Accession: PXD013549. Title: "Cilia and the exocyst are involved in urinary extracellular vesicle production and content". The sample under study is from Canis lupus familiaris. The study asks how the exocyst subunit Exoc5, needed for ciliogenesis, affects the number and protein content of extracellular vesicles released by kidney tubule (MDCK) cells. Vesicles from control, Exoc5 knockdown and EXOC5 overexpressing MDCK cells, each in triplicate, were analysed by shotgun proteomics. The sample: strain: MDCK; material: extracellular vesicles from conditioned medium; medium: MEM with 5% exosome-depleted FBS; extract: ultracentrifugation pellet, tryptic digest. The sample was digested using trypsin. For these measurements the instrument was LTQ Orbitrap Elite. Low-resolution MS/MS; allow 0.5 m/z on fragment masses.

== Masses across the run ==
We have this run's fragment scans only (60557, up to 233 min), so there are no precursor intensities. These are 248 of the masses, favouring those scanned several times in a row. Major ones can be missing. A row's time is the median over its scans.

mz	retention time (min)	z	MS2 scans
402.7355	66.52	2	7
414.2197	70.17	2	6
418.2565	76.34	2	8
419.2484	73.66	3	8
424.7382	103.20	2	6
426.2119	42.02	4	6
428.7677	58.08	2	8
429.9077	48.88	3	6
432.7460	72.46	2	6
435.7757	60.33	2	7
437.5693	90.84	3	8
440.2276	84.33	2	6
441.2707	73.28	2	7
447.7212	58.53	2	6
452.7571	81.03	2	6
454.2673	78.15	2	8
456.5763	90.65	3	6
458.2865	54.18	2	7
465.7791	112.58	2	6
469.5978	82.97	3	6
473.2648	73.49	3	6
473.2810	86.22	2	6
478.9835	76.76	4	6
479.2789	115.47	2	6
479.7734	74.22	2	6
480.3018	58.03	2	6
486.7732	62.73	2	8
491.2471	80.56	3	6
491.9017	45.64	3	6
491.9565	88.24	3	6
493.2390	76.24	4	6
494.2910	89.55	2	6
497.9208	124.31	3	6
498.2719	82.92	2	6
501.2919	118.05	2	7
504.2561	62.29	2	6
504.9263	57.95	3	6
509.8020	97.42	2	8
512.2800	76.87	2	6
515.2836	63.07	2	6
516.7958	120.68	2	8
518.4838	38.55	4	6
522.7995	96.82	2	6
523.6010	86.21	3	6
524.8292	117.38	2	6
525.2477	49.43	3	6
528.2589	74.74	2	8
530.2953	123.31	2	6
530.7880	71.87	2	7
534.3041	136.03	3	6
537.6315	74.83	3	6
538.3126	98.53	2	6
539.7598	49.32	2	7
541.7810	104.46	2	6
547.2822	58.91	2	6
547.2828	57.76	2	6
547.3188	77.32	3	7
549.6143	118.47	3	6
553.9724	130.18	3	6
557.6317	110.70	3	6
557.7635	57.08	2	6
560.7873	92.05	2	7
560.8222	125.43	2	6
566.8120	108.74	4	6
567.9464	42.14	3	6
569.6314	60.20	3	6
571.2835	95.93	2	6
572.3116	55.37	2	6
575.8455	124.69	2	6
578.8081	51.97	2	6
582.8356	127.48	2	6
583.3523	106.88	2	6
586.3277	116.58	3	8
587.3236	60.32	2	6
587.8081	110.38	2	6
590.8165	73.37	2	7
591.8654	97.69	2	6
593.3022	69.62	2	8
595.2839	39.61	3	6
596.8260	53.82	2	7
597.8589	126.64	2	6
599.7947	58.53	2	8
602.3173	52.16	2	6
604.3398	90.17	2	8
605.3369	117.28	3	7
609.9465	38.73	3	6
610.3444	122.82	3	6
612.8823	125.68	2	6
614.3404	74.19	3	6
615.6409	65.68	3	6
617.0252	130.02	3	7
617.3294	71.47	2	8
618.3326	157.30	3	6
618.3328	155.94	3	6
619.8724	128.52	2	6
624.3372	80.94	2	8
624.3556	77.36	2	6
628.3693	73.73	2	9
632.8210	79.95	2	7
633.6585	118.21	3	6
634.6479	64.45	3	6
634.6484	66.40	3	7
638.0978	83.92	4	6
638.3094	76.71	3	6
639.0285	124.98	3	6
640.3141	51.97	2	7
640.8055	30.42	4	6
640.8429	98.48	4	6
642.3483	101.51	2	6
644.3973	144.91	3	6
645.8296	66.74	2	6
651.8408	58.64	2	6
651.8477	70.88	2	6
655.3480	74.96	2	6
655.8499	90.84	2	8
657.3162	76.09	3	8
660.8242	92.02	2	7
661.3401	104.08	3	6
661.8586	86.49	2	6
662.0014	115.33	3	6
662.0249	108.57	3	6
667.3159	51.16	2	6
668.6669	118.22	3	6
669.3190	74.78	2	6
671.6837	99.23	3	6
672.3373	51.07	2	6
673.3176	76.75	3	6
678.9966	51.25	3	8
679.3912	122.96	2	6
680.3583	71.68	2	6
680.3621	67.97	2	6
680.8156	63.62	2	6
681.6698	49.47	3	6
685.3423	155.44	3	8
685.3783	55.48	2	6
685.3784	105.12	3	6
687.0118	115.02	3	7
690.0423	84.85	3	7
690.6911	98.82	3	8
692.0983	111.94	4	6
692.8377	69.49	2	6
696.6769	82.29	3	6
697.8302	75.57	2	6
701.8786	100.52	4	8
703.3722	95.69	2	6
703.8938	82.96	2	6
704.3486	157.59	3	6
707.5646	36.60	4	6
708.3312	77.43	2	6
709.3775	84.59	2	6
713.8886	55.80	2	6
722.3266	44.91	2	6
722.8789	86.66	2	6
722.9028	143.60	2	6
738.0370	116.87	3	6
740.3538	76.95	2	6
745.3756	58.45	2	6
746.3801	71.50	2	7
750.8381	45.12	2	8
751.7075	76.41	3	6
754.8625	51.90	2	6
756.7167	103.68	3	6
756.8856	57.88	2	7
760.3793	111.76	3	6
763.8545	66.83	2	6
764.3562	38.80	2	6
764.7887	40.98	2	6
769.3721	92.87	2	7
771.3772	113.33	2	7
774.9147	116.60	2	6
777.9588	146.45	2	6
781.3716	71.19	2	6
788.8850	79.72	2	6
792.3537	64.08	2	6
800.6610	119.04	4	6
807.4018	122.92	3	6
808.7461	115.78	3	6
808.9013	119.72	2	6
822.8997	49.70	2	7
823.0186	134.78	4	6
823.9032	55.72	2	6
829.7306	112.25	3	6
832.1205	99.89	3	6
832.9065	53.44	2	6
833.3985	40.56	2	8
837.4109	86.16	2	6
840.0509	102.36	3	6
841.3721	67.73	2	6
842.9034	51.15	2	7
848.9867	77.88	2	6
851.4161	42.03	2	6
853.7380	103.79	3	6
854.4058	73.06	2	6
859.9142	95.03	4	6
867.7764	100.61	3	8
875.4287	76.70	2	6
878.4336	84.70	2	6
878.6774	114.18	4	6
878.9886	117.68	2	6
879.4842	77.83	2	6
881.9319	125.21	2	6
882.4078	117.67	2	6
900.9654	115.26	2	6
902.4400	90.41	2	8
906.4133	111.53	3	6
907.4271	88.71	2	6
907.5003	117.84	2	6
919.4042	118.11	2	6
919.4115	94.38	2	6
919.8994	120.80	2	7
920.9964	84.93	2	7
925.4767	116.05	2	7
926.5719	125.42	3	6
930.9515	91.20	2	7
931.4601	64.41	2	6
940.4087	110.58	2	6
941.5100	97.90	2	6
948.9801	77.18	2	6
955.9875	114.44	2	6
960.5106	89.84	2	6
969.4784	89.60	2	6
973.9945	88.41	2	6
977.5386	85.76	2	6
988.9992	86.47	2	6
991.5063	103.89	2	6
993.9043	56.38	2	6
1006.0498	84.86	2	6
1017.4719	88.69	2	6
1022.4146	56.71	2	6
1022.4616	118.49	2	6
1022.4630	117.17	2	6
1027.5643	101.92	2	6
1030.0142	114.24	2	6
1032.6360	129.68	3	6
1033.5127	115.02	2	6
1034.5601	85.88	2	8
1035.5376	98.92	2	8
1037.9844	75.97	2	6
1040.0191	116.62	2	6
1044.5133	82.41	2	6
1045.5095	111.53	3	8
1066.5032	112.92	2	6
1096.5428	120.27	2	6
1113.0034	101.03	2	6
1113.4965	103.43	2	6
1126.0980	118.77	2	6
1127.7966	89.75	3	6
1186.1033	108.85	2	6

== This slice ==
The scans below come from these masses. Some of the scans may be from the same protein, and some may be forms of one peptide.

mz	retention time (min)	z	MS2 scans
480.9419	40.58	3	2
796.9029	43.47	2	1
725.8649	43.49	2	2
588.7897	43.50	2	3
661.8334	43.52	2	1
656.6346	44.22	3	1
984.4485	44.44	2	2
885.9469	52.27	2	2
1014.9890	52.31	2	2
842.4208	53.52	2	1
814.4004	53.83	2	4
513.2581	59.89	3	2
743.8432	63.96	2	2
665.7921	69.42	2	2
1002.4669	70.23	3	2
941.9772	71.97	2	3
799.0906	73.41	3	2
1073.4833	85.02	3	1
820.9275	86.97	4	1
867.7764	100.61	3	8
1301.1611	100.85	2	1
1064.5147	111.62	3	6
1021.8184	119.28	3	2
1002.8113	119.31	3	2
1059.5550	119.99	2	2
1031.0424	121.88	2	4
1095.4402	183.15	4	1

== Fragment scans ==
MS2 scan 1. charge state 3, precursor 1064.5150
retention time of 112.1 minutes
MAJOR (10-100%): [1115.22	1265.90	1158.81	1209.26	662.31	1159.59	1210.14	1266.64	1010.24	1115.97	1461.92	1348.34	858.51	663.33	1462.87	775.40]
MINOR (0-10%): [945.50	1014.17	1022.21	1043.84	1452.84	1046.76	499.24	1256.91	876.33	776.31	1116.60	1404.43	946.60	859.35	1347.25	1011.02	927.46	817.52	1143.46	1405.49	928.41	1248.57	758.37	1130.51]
Best match: [Carbamidomethyl]-VLDNYLTSPLPEEVDETSAEDEGISQRK
Chance of being right: 0.35
Other candidates: none of these - 0.65
From: Chloride intracellular channel protein (LOC119870527, A0A8C0M4F4), if the peptide is right
Annotation: 499.24: b4; 662.31: b5; 663.33: b5 13C; 758.37: b6-NH3; 775.40: b6; 776.31: b6 13C; 817.52: y7; 858.51: b7-H2O; 876.33: b7; 927.46: b16-H2O²⁺; 945.50: b8-H2O; 946.60: b8-H2O 13C; 1010.24: y18²⁺; 1115.22: y20²⁺; 1130.51: b20²⁺; 1158.81: y21²⁺; 1209.26: y22²⁺; 1265.90: y23²⁺; 1347.25: y24²⁺; 1404.43: y25²⁺; 1452.84: y26-H2O²⁺; 1461.92: y26²⁺

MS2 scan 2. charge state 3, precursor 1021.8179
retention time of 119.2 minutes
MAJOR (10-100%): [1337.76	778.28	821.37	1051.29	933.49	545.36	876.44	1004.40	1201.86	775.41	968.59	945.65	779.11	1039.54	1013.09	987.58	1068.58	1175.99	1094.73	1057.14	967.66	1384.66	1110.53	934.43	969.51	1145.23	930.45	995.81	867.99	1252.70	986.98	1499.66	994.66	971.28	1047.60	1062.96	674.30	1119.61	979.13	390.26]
Best match: [Carbamidomethyl]-VLDNYLTSPLPEEVDETSAEDEGISQR
Chance of being right: 0.30
Other candidates: none of these - 0.70
From: Chloride intracellular channel protein (LOC119870527, A0A8C0M4F4), if the peptide is right
Annotation: 390.26: y3; 775.41: b6; 876.44: b7; 933.49: y8; 934.43: y8 13C; 986.98: b17²⁺; 1004.40: y9; 1051.29: y19²⁺; 1057.14: b19-H2O²⁺; 1094.73: y20²⁺; 1145.23: y21²⁺; 1201.86: y22²⁺; 1252.70: b22²⁺ or b11-H2O; 1337.76: b24²⁺

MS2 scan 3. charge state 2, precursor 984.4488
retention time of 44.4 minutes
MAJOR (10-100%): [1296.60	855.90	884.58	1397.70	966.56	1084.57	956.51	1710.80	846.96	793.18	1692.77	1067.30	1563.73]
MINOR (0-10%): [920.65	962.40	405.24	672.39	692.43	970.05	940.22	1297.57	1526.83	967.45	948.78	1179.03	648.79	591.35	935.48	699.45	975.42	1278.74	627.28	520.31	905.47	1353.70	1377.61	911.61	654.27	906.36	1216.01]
Best match: KEPSETPDQYTTADETR
Chance of being right: 0.99
Other candidates: none found
From: CD44 antigen (CD44, Q28284)
Annotation: 405.24: y3; 520.31: y4; 591.35: y5; 648.79: y11²⁺; 654.27: b6-H2O; 672.39: b6; 692.43: y6; 699.45: y12²⁺; 846.96: b15²⁺ or y15-H2O²⁺; 855.90: y15²⁺; 884.58: b8; 911.61: y16-H2O²⁺; 920.65: y16²⁺; 956.51: y8; 975.42: parent-H2O²⁺; 1084.57: y9; 1278.74: y11-H2O; 1296.60: y11; 1297.57: y11 13C; 1377.61: b12; 1397.70: y12; 1526.83: y13; 1563.73: b14; 1692.77: b15; 1710.80: y15

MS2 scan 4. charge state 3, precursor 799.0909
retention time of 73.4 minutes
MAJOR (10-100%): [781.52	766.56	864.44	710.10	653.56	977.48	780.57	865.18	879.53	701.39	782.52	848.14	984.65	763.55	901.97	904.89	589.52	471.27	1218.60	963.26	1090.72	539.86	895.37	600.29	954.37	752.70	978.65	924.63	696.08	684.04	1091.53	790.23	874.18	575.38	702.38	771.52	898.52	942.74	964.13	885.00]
Best match: LSGVRDGQQHVQLLYTEPGAAR
Chance of being right: 0.90
Other candidates: none found
From: Collagen alpha-1(XVIII) chain (A0A8C0MMP1)
Annotation: 471.27: y5; 539.86: b10²⁺; 589.52: b11²⁺; 600.29: y6; 653.56: b12²⁺; 701.39: y7; 702.38: y7 13C; 710.10: b13²⁺; 766.56: b14²⁺; 848.14: b15²⁺; 864.44: y8; 898.52: b16²⁺; 963.26: b17²⁺; 977.48: y9; 978.65: y9 13C; 1090.72: y10; 1091.53: y10 13C; 1218.60: y11

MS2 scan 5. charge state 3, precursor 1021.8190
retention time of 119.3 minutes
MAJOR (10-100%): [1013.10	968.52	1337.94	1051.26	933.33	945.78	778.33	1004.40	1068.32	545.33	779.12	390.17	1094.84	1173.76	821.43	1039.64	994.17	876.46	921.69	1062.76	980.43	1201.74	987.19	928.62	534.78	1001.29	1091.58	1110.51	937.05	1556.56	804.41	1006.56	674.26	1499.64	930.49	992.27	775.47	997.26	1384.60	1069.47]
Best match: [Carbamidomethyl]-VLDNYLTSPLPEEVDETSAEDEGISQR
Chance of being right: 0.35
Other candidates: none of these - 0.65
From: Chloride intracellular channel protein (LOC119870527, A0A8C0M4F4), if the peptide is right
Annotation: 390.17: y3; 775.47: b6; 804.41: y7; 876.46: b7; 933.33: y8; 945.78: y17²⁺; 987.19: b17²⁺; 1004.40: y9; 1051.26: y19²⁺; 1091.58: y10; 1094.84: y20²⁺; 1201.74: y22²⁺; 1337.94: b24²⁺

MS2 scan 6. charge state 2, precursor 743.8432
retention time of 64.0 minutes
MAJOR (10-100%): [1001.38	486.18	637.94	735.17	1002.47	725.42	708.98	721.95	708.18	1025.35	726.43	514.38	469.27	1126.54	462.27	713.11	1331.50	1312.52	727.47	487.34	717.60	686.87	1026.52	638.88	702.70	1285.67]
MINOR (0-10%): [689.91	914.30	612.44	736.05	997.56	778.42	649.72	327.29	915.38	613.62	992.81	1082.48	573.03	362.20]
Best match: RLTDSYC[Carbamidomethyl]ETWR
Chance of being right: 0.99
Other candidates: none found
From: Collagen alpha-1(XVIII) chain (A0A8C0MMP1)
Annotation: 462.27: y3; 469.27: b4-NH3; 486.18: b4; 487.34: b4 13C; 735.17: parent-H2O²⁺; 914.30: y6; 1001.38: y7; 1002.47: y7 13C; 1025.35: b8; 1026.52: b8 13C; 1126.54: b9; 1312.52: b10

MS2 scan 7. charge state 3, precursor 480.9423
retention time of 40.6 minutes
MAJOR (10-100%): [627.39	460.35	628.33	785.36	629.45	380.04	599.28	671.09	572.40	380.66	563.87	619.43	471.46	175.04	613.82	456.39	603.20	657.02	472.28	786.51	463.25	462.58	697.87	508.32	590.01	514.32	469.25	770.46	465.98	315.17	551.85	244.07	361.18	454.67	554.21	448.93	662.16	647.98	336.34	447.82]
Best match: [Carbamidomethyl]-KEVINEVEKAPK
Chance of being right: 0.50
Other candidates: K[Carbamidomethyl]EVINEVEKAPK - 0.20; none of these - 0.30
Too few site-determining ions to place the modification firmly.
From: non-specific serine/threonine protein kinase (SLK, A0A8C0P9J7), if the peptide is right
Annotation under the best match: 244.07: y2; 315.17: y3 or b2; 336.34: y6²⁺; 448.93: y8-H2O²⁺; 514.32: y9²⁺; 563.87: y10²⁺ or b9²⁺; 572.40: y5; 599.28: b10²⁺; 647.98: b11²⁺; 770.46: b6

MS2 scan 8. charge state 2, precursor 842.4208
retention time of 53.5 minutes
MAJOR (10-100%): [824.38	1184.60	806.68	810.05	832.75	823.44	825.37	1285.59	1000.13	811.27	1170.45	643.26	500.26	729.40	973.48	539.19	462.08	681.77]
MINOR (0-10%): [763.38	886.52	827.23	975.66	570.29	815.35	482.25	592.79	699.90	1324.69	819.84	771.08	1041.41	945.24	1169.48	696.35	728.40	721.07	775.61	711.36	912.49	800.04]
Best match: [Carbamidomethyl]-LDITPNSGATGNNAGPK
Chance of being right: 0.35
Other candidates: none of these - 0.65
From: N-myc downstream regulated 1 (NDRG1, A0A8C0NZL8), if the peptide is right
Annotation: 482.25: b4-H2O; 500.26: b4; 592.79: y13²⁺; 643.26: y14²⁺; 699.90: y15²⁺; 711.36: b6; 886.52: y10; 973.48: y11; 1184.60: y13; 1285.59: y14

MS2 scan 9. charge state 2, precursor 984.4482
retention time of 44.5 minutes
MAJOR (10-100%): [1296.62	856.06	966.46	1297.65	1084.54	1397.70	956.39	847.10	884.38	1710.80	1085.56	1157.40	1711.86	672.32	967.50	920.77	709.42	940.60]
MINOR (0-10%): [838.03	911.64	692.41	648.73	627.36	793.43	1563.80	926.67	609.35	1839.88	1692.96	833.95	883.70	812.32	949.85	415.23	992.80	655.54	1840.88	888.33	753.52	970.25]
Same precursor as scan 3 and at about the same time. Recurring here: that scan's y8, y9, y11, y11²⁺, y12, y15, y15²⁺ and y16²⁺.
Best match: KEPSETPDQYTTADETR
Chance of being right: 0.99
Other candidates: none found
From: CD44 antigen (CD44, Q28284)
Annotation: 648.73: y11²⁺; 655.54: b6-NH3; 672.32: b6; 692.41: y6; 793.43: y7; 838.03: b15-H2O²⁺; 847.10: b15²⁺ or y15-H2O²⁺; 856.06: y15²⁺; 884.38: b8; 911.64: y16-H2O²⁺; 920.77: y16²⁺; 956.39: y8; 1084.54: y9; 1085.56: y9 13C; 1296.62: y11; 1297.65: y11 13C; 1397.70: y12; 1563.80: b14; 1710.80: y15; 1711.86: y15 13C; 1839.88: y16; 1840.88: y16 13C

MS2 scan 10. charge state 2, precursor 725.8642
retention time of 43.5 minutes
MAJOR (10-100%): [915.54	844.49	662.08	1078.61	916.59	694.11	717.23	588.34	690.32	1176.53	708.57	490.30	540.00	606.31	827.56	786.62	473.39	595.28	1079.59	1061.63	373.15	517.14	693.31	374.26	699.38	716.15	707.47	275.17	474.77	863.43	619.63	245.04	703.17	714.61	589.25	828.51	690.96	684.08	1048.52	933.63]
Best match: GADEYAQQDVVKK
Chance of being right: 0.99
Other candidates: none found
From: 2',3'-cyclic-nucleotide 3'-phosphodiesterase (A0A8C0P7S6)
Annotation: 275.17: y2; 373.15: b4; 374.26: y3; 473.39: y4; 540.00: y9²⁺; 588.34: y5; 662.08: y11²⁺; 699.38: y6-NH3; 717.23: parent-H2O²⁺; 827.56: y7-NH3; 828.51: y7-NH3 13C; 844.49: y7; 863.43: b8; 915.54: y8; 916.59: y8 13C; 1061.63: y9-NH3; 1078.61: y9; 1079.59: y9 13C; 1176.53: b11

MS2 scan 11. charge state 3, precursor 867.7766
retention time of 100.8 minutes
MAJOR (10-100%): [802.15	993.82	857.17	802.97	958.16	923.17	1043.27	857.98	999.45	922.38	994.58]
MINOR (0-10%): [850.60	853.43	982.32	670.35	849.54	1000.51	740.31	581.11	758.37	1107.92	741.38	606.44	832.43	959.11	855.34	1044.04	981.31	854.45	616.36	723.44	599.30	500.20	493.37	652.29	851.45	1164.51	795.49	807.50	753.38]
Best match: GTDNEVAALQPPVVQLHEGNPYPR
Chance of being right: 0.90
Other candidates: none found
From: Collagen alpha-1(XVIII) chain (A0A8C0MMP1)
Annotation: 599.30: b6-NH3; 616.36: b6; 670.35: b7-NH3; 740.31: b8-H2O; 753.38: y13²⁺; 758.37: b8; 802.15: y14²⁺; 832.43: y7; 853.43: b9-H2O; 857.17: y15-H2O²⁺; 922.38: y16²⁺; 958.16: y17²⁺; 993.82: y18²⁺; 999.45: b10; 1000.51: b10 13C; 1043.27: y19²⁺

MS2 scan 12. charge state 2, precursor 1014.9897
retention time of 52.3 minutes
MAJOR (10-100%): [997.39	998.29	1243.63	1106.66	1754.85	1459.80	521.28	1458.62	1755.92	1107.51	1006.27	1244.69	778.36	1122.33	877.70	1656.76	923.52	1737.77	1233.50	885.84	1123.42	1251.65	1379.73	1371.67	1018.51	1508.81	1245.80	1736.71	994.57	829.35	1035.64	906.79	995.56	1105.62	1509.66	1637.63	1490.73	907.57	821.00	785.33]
Best match: EELAQSQHAQEQEFVQK
Chance of being right: 0.99
Other candidates: none found
From: non-specific serine/threonine protein kinase (SLK, A0A8C0P9J7)
Annotation: 521.28: y4; 778.36: y6; 829.35: y14²⁺; 885.84: y15²⁺; 923.52: b8; 994.57: b9; 1006.27: parent-H2O²⁺; 1018.51: y8-NH3; 1035.64: y8; 1105.62: b10-NH3; 1106.66: y9; 1107.51: y9 13C; 1122.33: b10; 1123.42: b10 13C; 1233.50: b11-H2O; 1243.63: y10; 1244.69: y10 13C; 1251.65: b11; 1371.67: y11; 1379.73: b12; 1458.62: y12; 1459.80: y12 13C; 1490.73: b13-H2O; 1508.81: b13; 1509.66: b13 13C; 1637.63: b14-H2O; 1736.71: b15-H2O; 1754.85: b15; 1755.92: b15 13C

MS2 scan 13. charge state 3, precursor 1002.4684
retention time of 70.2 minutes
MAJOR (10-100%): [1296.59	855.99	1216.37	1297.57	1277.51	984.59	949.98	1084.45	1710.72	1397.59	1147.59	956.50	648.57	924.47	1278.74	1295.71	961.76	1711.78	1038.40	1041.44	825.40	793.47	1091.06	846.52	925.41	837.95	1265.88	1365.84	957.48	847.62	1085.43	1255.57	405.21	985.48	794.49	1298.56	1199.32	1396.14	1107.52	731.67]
Against scan 3, this peptide measures about 1037.50 Da heavier. Recurring here: scan 3's y3, y8, y9, y11, y12, y15 and y15²⁺.
Best match: SQEMVHLVNKEPSETPDQYTTADETR
Chance of being right: 0.99
Other candidates: none found
From: CD44 antigen (CD44, Q28284)
Annotation: 405.21: y3; 648.57: b11²⁺; 793.47: y7; 825.40: b7; 846.52: b15-H2O²⁺; 855.99: y15²⁺; 924.47: b8; 925.41: b8 13C; 956.50: y8; 957.48: y8 13C; 961.76: b17²⁺; 984.59: y17²⁺; 1038.40: b9; 1041.44: y18²⁺; 1084.45: y9; 1085.43: y9 13C; 1091.06: y19²⁺; 1147.59: y20²⁺; 1216.37: y21²⁺; 1265.88: y22²⁺; 1277.51: b11-H2O; 1295.71: b11; 1296.59: y11; 1297.57: y11 13C; 1365.84: b24²⁺; 1396.14: y24²⁺; 1397.59: y12; 1710.72: y15; 1711.78: y15 13C

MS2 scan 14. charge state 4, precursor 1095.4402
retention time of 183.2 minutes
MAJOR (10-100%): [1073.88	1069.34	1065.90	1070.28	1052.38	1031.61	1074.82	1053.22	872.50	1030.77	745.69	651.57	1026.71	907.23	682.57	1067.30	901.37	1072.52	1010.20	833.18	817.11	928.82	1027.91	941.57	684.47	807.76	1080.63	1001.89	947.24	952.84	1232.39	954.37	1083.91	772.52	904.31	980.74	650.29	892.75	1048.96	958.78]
Best match: unassigned

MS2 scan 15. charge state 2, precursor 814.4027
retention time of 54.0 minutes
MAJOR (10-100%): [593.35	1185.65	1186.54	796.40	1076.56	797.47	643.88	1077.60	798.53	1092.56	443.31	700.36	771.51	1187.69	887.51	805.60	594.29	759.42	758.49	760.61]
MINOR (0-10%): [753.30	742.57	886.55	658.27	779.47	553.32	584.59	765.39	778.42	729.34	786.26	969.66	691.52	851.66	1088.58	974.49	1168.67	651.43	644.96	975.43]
Best match: LDITPNSGATGNN[Deamidated]AGPK
Chance of being right: 0.50
Other candidates: LDITPNSGATGN[Deamidated]NAGPK - 0.40
Too few site-determining ions to place the modification firmly.
From: N-myc downstream regulated 1 (NDRG1, A0A8C0NZL8)
Annotation under the best match: 443.31: b4; 593.35: y13²⁺; 643.88: y14²⁺; 658.27: y7; 691.52: y15-H2O²⁺; 700.36: y15²⁺; 759.42: y8; 805.60: parent-H2O²⁺; 887.51: y10; 974.49: y11; 1088.58: y12; 1168.67: y13-NH3; 1185.65: y13; 1186.54: y13 13C

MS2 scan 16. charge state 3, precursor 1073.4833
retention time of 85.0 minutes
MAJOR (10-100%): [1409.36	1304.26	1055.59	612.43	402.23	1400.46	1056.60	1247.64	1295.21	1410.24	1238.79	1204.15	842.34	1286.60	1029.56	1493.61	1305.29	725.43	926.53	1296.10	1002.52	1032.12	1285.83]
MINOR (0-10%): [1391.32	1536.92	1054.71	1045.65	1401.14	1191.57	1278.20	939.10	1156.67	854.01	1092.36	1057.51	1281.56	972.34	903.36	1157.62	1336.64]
Best match: AEVTEEVEDGKEEDDEEETENSLPIPASK
Chance of being right: 0.90
Other candidates: none found
From: non-specific serine/threonine protein kinase (SLK, A0A8C0P9J7)
Annotation: 402.23: y4; 612.43: y6; 725.43: y7; 854.01: y23³⁺; 903.36: b16²⁺; 926.53: y9; 1002.52: b9; 1032.12: b18²⁺; 1055.59: y10; 1056.60: y10 13C; 1156.67: y11; 1204.15: b21²⁺; 1238.79: b22-H2O²⁺; 1247.64: b22²⁺; 1285.83: y12; 1295.21: b23-H2O²⁺; 1304.26: b23²⁺; 1409.36: b25²⁺; 1493.61: b27²⁺; 1536.92: b28²⁺

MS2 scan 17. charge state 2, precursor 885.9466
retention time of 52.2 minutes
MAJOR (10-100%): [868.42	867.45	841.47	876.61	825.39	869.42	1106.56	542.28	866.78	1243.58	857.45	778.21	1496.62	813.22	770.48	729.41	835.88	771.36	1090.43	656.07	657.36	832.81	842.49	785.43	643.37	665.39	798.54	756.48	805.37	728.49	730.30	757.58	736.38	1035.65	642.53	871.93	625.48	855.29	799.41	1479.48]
Compared with scan 12, the neutral mass is about 258.09 Da lighter. Recurring here: scan 12's y6, y8, y9 and y10. Shifted by that mass: scan 12's b8 to 665.39 (b6 here), b9 to 736.38 (b7 here), b15 to 1496.62 (b13 here).
Best match: LAQSQHAQEQEFVQK
Chance of being right: 0.99
Other candidates: none found
From: non-specific serine/threonine protein kinase (SLK, A0A8C0P9J7)
Annotation: 665.39: b6; 736.38: b7; 778.21: y6; 876.61: parent-H2O²⁺; 1035.65: y8; 1106.56: y9; 1243.58: y10; 1496.62: b13

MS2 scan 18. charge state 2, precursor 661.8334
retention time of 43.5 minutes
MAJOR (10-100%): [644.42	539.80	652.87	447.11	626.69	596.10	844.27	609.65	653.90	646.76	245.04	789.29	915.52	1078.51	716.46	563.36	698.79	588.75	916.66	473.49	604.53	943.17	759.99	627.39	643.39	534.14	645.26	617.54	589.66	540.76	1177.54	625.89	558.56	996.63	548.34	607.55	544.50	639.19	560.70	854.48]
Compared with scan 10, this peptide measures about 128.06 Da lighter. The peaks in common include scan 10's y4, y7, y8, y9 and y9²⁺. Moved by the same mass: that scan's b4 to 245.04 (b2 here).
Best match: DEYAQQDVVKK
Chance of being right: 0.99
Other candidates: none found
From: 2',3'-cyclic-nucleotide 3'-phosphodiesterase (A0A8C0P7S6)
Annotation: 245.04: b2; 473.49: y4; 539.80: y9²⁺; 604.53: y10²⁺; 652.87: parent-H2O²⁺; 716.46: y6; 844.27: y7; 915.52: y8; 1078.51: y9

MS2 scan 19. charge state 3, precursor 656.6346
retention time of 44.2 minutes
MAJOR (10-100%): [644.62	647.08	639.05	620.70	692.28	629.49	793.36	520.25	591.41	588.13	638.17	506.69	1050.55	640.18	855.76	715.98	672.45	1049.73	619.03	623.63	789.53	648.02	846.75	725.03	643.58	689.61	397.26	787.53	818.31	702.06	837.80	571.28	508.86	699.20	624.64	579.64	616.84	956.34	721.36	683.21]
The same neutral mass as scan 9, at another charge and at about the same time. The peaks in common include scan 9's b6, y6, y7, y8 and y15²⁺.
Best match: KEPSETPDQYTTADETR
Chance of being right: 0.99
Other candidates: none found
From: CD44 antigen (CD44, Q28284)
Annotation: 397.26: y7²⁺; 506.69: b9²⁺; 520.25: y4; 571.28: b5; 588.13: b10²⁺; 591.41: y5; 639.05: b11²⁺; 672.45: b6; 689.61: b12²⁺; 692.28: y6; 699.20: y12²⁺; 715.98: b13-H2O²⁺; 725.03: b13²⁺; 793.36: y7; 855.76: y15²⁺; 956.34: y8

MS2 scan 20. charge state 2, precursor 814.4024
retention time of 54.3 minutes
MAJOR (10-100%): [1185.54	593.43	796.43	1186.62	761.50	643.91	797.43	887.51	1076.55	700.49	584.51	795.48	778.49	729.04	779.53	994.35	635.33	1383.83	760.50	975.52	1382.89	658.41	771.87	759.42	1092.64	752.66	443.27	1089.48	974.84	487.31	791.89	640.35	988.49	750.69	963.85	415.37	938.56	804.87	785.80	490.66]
Best match: LDITPNSGATGNN[Deamidated]AGPK
Chance of being right: 0.65
Other candidates: LDITPNSGATGN[Deamidated]NAGPK - 0.20
Too few site-determining ions to place the modification firmly.
From: N-myc downstream regulated 1 (NDRG1, A0A8C0NZL8)
Annotation under the best match: 415.37: a4; 443.27: b4; 487.31: y5; 593.43: y13²⁺; 640.35: y7-H2O; 643.91: y14²⁺; 658.41: y7; 700.49: y15²⁺; 759.42: y8; 887.51: y10; 1185.54: y13; 1186.62: y13 13C

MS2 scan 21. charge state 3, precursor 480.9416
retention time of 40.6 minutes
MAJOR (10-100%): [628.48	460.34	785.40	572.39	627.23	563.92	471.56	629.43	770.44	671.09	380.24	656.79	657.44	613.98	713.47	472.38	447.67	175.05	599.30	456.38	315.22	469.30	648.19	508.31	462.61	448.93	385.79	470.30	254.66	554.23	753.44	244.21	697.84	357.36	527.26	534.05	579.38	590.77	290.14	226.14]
Best match: KEVINE[Carbamidomethyl]VEKAPK
Chance of being right: 0.20
Other candidates: [Carbamidomethyl]-KEVINEVEKAPK - 0.20; K[Carbamidomethyl]EVINEVEKAPK - 0.15; KE[Carbamidomethyl]VINEVEKAPK - 0.10; none of these - 0.35
Too few site-determining ions to place the modification firmly.
From: non-specific serine/threonine protein kinase (SLK, A0A8C0P9J7), if the peptide is right
Annotation under the best match: 226.14: y2-H2O; 244.21: y2; 315.22: y3; 357.36: b3; 385.79: b6²⁺; 534.05: y9-H2O²⁺; 563.92: b9²⁺; 572.39: y5; 599.30: b10²⁺; 648.19: b11²⁺ or y11-H2O²⁺; 656.79: y11²⁺; 770.44: b6

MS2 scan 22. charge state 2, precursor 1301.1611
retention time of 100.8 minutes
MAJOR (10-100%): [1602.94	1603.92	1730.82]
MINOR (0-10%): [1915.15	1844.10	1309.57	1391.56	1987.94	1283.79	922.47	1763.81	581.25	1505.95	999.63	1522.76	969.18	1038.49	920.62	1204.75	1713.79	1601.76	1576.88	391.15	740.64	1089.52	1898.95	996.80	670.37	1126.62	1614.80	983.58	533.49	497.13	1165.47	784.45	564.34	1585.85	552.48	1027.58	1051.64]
Best match: GTDNEVAALQPPVVQLHEGNPYPR
Chance of being right: 0.90
Other candidates: none found
From: Collagen alpha-1(XVIII) chain (A0A8C0MMP1)
Annotation: 670.37: b7-NH3; 999.63: b10; 1309.57: y11; 1505.95: y13; 1585.85: y14-NH3; 1602.94: y14; 1603.92: y14 13C; 1614.80: b16-H2O; 1730.82: y15; 1844.10: y16; 1898.95: b18; 1915.15: y17

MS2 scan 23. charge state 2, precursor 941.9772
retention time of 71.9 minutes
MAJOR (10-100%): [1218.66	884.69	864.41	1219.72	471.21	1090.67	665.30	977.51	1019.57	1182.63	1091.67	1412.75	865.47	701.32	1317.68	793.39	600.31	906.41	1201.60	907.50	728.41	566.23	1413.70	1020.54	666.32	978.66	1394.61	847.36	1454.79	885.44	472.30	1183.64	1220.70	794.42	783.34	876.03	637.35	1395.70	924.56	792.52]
Compared with scan 4, this peptide measures about 512.31 Da lighter. Recurring here: scan 4's y5, y6, y7, y8, y9, y10 and y11.
Best match: DGQQHVQLLYTEPGAAR
Chance of being right: 0.99
Other candidates: none found
From: Collagen alpha-1(XVIII) chain (A0A8C0MMP1)
Annotation: 471.21: y5; 472.30: y5 13C; 566.23: b5; 600.31: y6; 637.35: a6; 665.30: b6; 666.32: b6 13C; 701.32: y7; 793.39: b7; 794.42: b7 13C; 847.36: y8-NH3; 864.41: y8; 865.47: y8 13C; 884.69: y16²⁺; 906.41: b8; 977.51: y9; 978.66: y9 13C; 1019.57: b9; 1020.54: b9 13C; 1090.67: y10; 1091.67: y10 13C; 1182.63: b10; 1183.64: b10 13C; 1201.60: y11-NH3; 1218.66: y11; 1219.72: y11 13C; 1317.68: y12; 1394.61: b12-H2O; 1412.75: b12; 1413.70: b12 13C; 1454.79: y13

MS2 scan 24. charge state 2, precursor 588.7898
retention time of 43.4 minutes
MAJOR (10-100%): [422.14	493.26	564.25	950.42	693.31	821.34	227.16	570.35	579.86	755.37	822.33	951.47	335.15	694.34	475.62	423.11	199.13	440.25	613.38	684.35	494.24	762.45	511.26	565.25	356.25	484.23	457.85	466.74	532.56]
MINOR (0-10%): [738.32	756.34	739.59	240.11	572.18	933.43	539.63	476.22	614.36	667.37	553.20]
Best match: LLEQEAASC[Carbamidomethyl]R
Chance of being right: 0.99
Other candidates: none found
From: Collagen alpha-1(XVIII) chain (A0A8C0MMP1)
Annotation: 199.13: a2; 227.16: b2; 335.15: y2; 356.25: b3; 422.14: y3; 423.11: y3 13C; 466.74: y8-H2O²⁺; 475.62: y8²⁺; 476.22: y4-NH3; 484.23: b4; 493.26: y4; 494.24: y4 13C; 564.25: y5; 565.25: y5 13C; 579.86: parent-H2O²⁺; 613.38: b5; 614.36: b5 13C; 667.37: b6-NH3; 684.35: b6; 693.31: y6; 694.34: y6 13C; 738.32: b7-NH3; 755.37: b7; 756.34: b7 13C; 821.34: y7; 822.33: y7 13C; 933.43: y8-NH3; 950.42: y8; 951.47: y8 13C

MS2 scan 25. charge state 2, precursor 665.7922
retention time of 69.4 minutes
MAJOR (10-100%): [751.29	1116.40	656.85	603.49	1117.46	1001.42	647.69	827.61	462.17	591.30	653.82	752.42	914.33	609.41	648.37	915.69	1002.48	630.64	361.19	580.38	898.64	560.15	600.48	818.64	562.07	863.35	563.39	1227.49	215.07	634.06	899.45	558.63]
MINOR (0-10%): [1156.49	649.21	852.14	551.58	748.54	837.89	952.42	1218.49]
Against scan 6, this peptide measures about 156.10 Da lighter. Shared peaks include that scan's y3, y6 and y7. Moved by the same mass: that scan's b10 to 1156.49 (b9 here).
Best match: LTDSYC[Carbamidomethyl]ETWR
Chance of being right: 0.99
Other candidates: none found
From: Collagen alpha-1(XVIII) chain (A0A8C0MMP1)
Annotation: 215.07: b2; 361.19: y2; 462.17: y3; 558.63: y8²⁺; 580.38: b5; 591.30: y4; 609.41: y9²⁺; 656.85: parent-H2O²⁺; 751.29: y5; 752.42: y5 13C; 914.33: y6; 952.42: b8-H2O; 1001.42: y7; 1002.48: y7 13C; 1116.40: y8; 1117.46: y8 13C; 1156.49: b9

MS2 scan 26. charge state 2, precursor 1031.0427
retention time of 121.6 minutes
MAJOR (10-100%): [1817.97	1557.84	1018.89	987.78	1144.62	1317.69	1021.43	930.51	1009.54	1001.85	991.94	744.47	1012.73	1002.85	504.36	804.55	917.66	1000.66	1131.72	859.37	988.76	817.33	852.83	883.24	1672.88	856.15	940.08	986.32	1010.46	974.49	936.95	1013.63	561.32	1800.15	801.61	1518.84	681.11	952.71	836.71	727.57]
Best match: KFLDGNELTLADC[Carbamidomethyl]NLLPK
Chance of being right: 0.99
Other candidates: none found
From: Chloride intracellular channel protein (LOC119870527, A0A8C0M4F4)
Annotation: 504.36: b4; 561.32: b5; 744.47: y6; 804.55: b7; 859.37: y7; 917.66: b8; 930.51: y8; 1000.66: b9-H2O; 1131.72: b10; 1144.62: y10; 1317.69: b12; 1557.84: y14; 1672.88: y15; 1817.97: b16

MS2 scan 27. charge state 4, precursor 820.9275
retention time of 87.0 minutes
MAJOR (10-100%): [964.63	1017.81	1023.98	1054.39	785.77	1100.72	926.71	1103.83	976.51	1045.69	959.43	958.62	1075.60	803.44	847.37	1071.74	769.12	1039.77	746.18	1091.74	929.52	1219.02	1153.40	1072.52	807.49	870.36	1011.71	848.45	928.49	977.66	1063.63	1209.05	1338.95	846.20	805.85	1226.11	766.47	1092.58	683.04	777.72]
Best match: LVSKPTTGPEAGGTEEVPIKDVVETNEIDQK
Chance of being right: 0.90
Other candidates: none found
From: non-specific serine/threonine protein kinase (SLK, A0A8C0P9J7)
Annotation: 746.18: y6; 766.47: b8-H2O; 769.12: b23³⁺ or b16-H2O²⁺; 777.72: b16²⁺; 847.37: y7; 848.45: y7 13C; 928.49: y16²⁺; 964.63: b28³⁺; 976.51: y8; 977.66: y8 13C; 1054.39: b21²⁺; 1075.60: y9; 1100.72: y20²⁺; 1103.83: b22²⁺; 1153.40: b23²⁺

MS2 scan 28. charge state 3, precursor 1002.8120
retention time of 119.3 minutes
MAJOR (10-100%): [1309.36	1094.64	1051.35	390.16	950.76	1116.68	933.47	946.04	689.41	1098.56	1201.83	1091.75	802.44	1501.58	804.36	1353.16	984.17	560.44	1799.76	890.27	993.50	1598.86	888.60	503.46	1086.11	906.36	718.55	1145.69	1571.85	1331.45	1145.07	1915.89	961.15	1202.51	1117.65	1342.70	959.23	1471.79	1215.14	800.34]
Best match: VLDNYLTSPLPEEVDETSAEDEGISQR
Chance of being right: 0.99
Other candidates: none found
From: Chloride intracellular channel protein (LOC119870527, A0A8C0M4F4)
Annotation: 390.16: y3; 503.46: y4; 560.44: y5; 689.41: y6; 718.55: b6; 802.44: b7-NH3; 804.36: y7; 888.60: b8-H2O or y16-H2O²⁺; 906.36: b8; 933.47: y8; 946.04: y17²⁺; 1051.35: y19²⁺; 1091.75: y10; 1094.64: y20²⁺; 1098.56: b10-H2O; 1116.68: b10; 1117.65: b10 13C; 1145.07: y21²⁺; 1201.83: y22²⁺; 1215.14: b22-H2O²⁺; 1309.36: b24²⁺; 1331.45: y24-H2O²⁺; 1342.70: b12; 1471.79: b13; 1915.89: b17

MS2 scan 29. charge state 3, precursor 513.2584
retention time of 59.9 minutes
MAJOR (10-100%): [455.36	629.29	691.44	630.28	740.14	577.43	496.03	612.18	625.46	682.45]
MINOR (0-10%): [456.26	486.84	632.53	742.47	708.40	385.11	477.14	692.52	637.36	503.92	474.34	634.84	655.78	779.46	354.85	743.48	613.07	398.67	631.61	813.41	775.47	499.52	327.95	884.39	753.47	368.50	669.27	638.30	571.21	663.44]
Best match: RLDEDLAAYC[Carbamidomethyl]RR
Chance of being right: 0.99
Other candidates: none found
From: 2',3'-cyclic-nucleotide 3'-phosphodiesterase (A0A8C0P7S6)
Annotation: 385.11: b3; 455.36: y7²⁺; 577.43: y9²⁺; 612.18: b5-NH3; 613.07: b5-NH3 13C; 629.29: b5; 630.28: b5 13C; 634.84: y10²⁺; 637.36: y4-NH3; 638.30: y4-NH3 13C; 682.45: b11²⁺ or y11-H2O²⁺; 691.44: y11²⁺; 708.40: y5-NH3; 742.47: b6; 743.48: b6 13C; 813.41: b7; 884.39: b8

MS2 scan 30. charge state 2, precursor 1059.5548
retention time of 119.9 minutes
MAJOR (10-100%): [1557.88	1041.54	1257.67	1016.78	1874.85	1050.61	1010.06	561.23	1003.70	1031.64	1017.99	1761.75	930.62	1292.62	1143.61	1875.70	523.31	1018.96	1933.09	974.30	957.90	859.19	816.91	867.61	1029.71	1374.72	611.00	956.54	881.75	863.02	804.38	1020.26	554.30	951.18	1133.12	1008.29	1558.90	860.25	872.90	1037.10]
Against scan 26, this peptide measures about 57.02 Da heavier. The peaks in common include scan 26's y7, y8 and y14. Shifted by that mass: scan 26's b4 to 561.23, b8 to 974.30, b12 to 1374.72, b16 to 1874.85.
Best match: [Carbamidomethyl]-KFLDGNELTLADC[Carbamidomethyl]NLLPK
Chance of being right: 0.65
Other candidates: K[Carbamidomethyl]FLDGNELTLADC[Carbamidomethyl]NLLPK - 0.20; none of these - 0.15
Too few site-determining ions to place the modification firmly.
From: Chloride intracellular channel protein (LOC119870527, A0A8C0M4F4)
Annotation under the best match: 561.23: b4; 859.19: y7; 881.75: b15²⁺; 930.62: y8; 956.54: b8-H2O; 957.90: y17-H2O²⁺; 974.30: b8; 1050.61: parent-H2O²⁺; 1257.67: y11; 1374.72: b12; 1557.88: y14; 1558.90: y14 13C; 1761.75: b15; 1874.85: b16; 1875.70: b16 13C; 1933.09: y17

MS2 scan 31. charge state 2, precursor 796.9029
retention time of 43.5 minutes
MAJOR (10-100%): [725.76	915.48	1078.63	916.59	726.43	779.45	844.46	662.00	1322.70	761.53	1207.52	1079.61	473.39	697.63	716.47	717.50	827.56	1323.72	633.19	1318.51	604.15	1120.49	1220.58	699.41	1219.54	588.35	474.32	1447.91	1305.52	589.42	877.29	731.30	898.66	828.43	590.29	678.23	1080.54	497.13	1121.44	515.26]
Against scan 10, this peptide measures about 142.08 Da heavier. Shared peaks include scan 10's y4, y5, y7, y8, y9 and y11²⁺. Shifted by that mass: scan 10's b4 to 515.26 (b6 here), b11 to 1318.51 (b13 here).
Best match: AAGADEYAQQDVVKK
Chance of being right: 0.99
Other candidates: none found
From: 2',3'-cyclic-nucleotide 3'-phosphodiesterase (A0A8C0P7S6)
Annotation: 473.39: y4; 497.13: b6-H2O; 515.26: b6; 588.35: y5; 662.00: y11²⁺; 678.23: b7; 697.63: y12²⁺; 699.41: y6-NH3; 716.47: y6; 725.76: y13²⁺; 731.30: b8-H2O; 761.53: y14²⁺; 827.56: y7-NH3; 828.43: y7-NH3 13C; 844.46: y7; 877.29: b9; 915.48: y8; 916.59: y8 13C; 1078.63: y9; 1079.61: y9 13C; 1120.49: b11; 1121.44: b11 13C; 1207.52: y10; 1219.54: b12; 1318.51: b13; 1322.70: y11; 1323.72: y11 13C

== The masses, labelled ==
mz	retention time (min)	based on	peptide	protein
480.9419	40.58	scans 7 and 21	[Carbamidomethyl]-KEVINEVEKAPK (only a guess)	SLK, if the peptide is right
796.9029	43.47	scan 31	AAGADEYAQQDVVKK	2',3'-cyclic-nucleotide 3'-phosphodiesterase (A0A8C0P7S6)
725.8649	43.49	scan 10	GADEYAQQDVVKK	2',3'-cyclic-nucleotide 3'-phosphodiesterase (A0A8C0P7S6)
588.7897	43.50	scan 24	LLEQEAASC[Carbamidomethyl]R	Collagen alpha-1(XVIII) chain (A0A8C0MMP1)
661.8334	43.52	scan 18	DEYAQQDVVKK	2',3'-cyclic-nucleotide 3'-phosphodiesterase (A0A8C0P7S6)
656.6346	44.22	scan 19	KEPSETPDQYTTADETR	CD44
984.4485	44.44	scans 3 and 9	KEPSETPDQYTTADETR	CD44
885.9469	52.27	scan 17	LAQSQHAQEQEFVQK	SLK
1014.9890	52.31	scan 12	EELAQSQHAQEQEFVQK	SLK
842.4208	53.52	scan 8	[Carbamidomethyl]-LDITPNSGATGNNAGPK (only a guess)	NDRG1, if the peptide is right
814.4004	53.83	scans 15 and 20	LDITPNSGATGNN[Deamidated]AGPK (site uncertain)	NDRG1
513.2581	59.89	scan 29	RLDEDLAAYC[Carbamidomethyl]RR	2',3'-cyclic-nucleotide 3'-phosphodiesterase (A0A8C0P7S6)
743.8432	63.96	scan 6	RLTDSYC[Carbamidomethyl]ETWR	Collagen alpha-1(XVIII) chain (A0A8C0MMP1)
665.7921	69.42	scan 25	LTDSYC[Carbamidomethyl]ETWR	Collagen alpha-1(XVIII) chain (A0A8C0MMP1)
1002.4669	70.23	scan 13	SQEMVHLVNKEPSETPDQYTTADETR	CD44
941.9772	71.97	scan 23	DGQQHVQLLYTEPGAAR	Collagen alpha-1(XVIII) chain (A0A8C0MMP1)
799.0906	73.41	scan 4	LSGVRDGQQHVQLLYTEPGAAR	Collagen alpha-1(XVIII) chain (A0A8C0MMP1)
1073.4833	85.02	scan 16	AEVTEEVEDGKEEDDEEETENSLPIPASK	SLK
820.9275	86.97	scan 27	LVSKPTTGPEAGGTEEVPIKDVVETNEIDQK	SLK
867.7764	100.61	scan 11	GTDNEVAALQPPVVQLHEGNPYPR	Collagen alpha-1(XVIII) chain (A0A8C0MMP1)
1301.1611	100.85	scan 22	GTDNEVAALQPPVVQLHEGNPYPR	Collagen alpha-1(XVIII) chain (A0A8C0MMP1)
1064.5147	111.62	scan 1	[Carbamidomethyl]-VLDNYLTSPLPEEVDETSAEDEGISQRK (only a guess)	Chloride intracellular channel protein (A0A8C0M4F4), if the peptide is right
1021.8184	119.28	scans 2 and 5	[Carbamidomethyl]-VLDNYLTSPLPEEVDETSAEDEGISQR (only a guess)	Chloride intracellular channel protein (A0A8C0M4F4), if the peptide is right
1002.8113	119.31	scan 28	VLDNYLTSPLPEEVDETSAEDEGISQR	Chloride intracellular channel protein (A0A8C0M4F4)
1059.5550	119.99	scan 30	[Carbamidomethyl]-KFLDGNELTLADC[Carbamidomethyl]NLLPK (site uncertain)	Chloride intracellular channel protein (A0A8C0M4F4)
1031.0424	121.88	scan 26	KFLDGNELTLADC[Carbamidomethyl]NLLPK	Chloride intracellular channel protein (A0A8C0M4F4)
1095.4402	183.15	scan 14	no label	-

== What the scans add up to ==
- Scans 3, 9, 13 and 19: 2 peptides of CD44 antigen (CD44, Q28284). These scans cover residues 320-345 of its 351 residues.
- Scans 4, 6, 11, 22, 23, 24 and 25: 6 peptides of Collagen alpha-1(XVIII) chain (A0A8C0MMP1). These scans cover residues 539-560, 1456-1479, 1663-1673 and 1691-1700 of its 1718 residues.
- Scans 10, 18, 29 and 31: 4 peptides of 2',3'-cyclic-nucleotide 3'-phosphodiesterase (A0A8C0P7S6). These scans cover residues 102-113 and 261-275 of its 453 residues.
- Scans 12, 16, 17 and 27: 4 peptides of non-specific serine/threonine protein kinase (SLK, A0A8C0P9J7). These scans cover residues 309-337, 585-615 and 957-973 of its 1242 residues. Scans 7 and 21 may belong here too.
- Scans 26, 28 and 30: 2 peptides of Chloride intracellular channel protein (LOC119870527, A0A8C0M4F4). These scans cover residues 139-183 of its 241 residues. Scans 1, 2 and 5 may belong here too.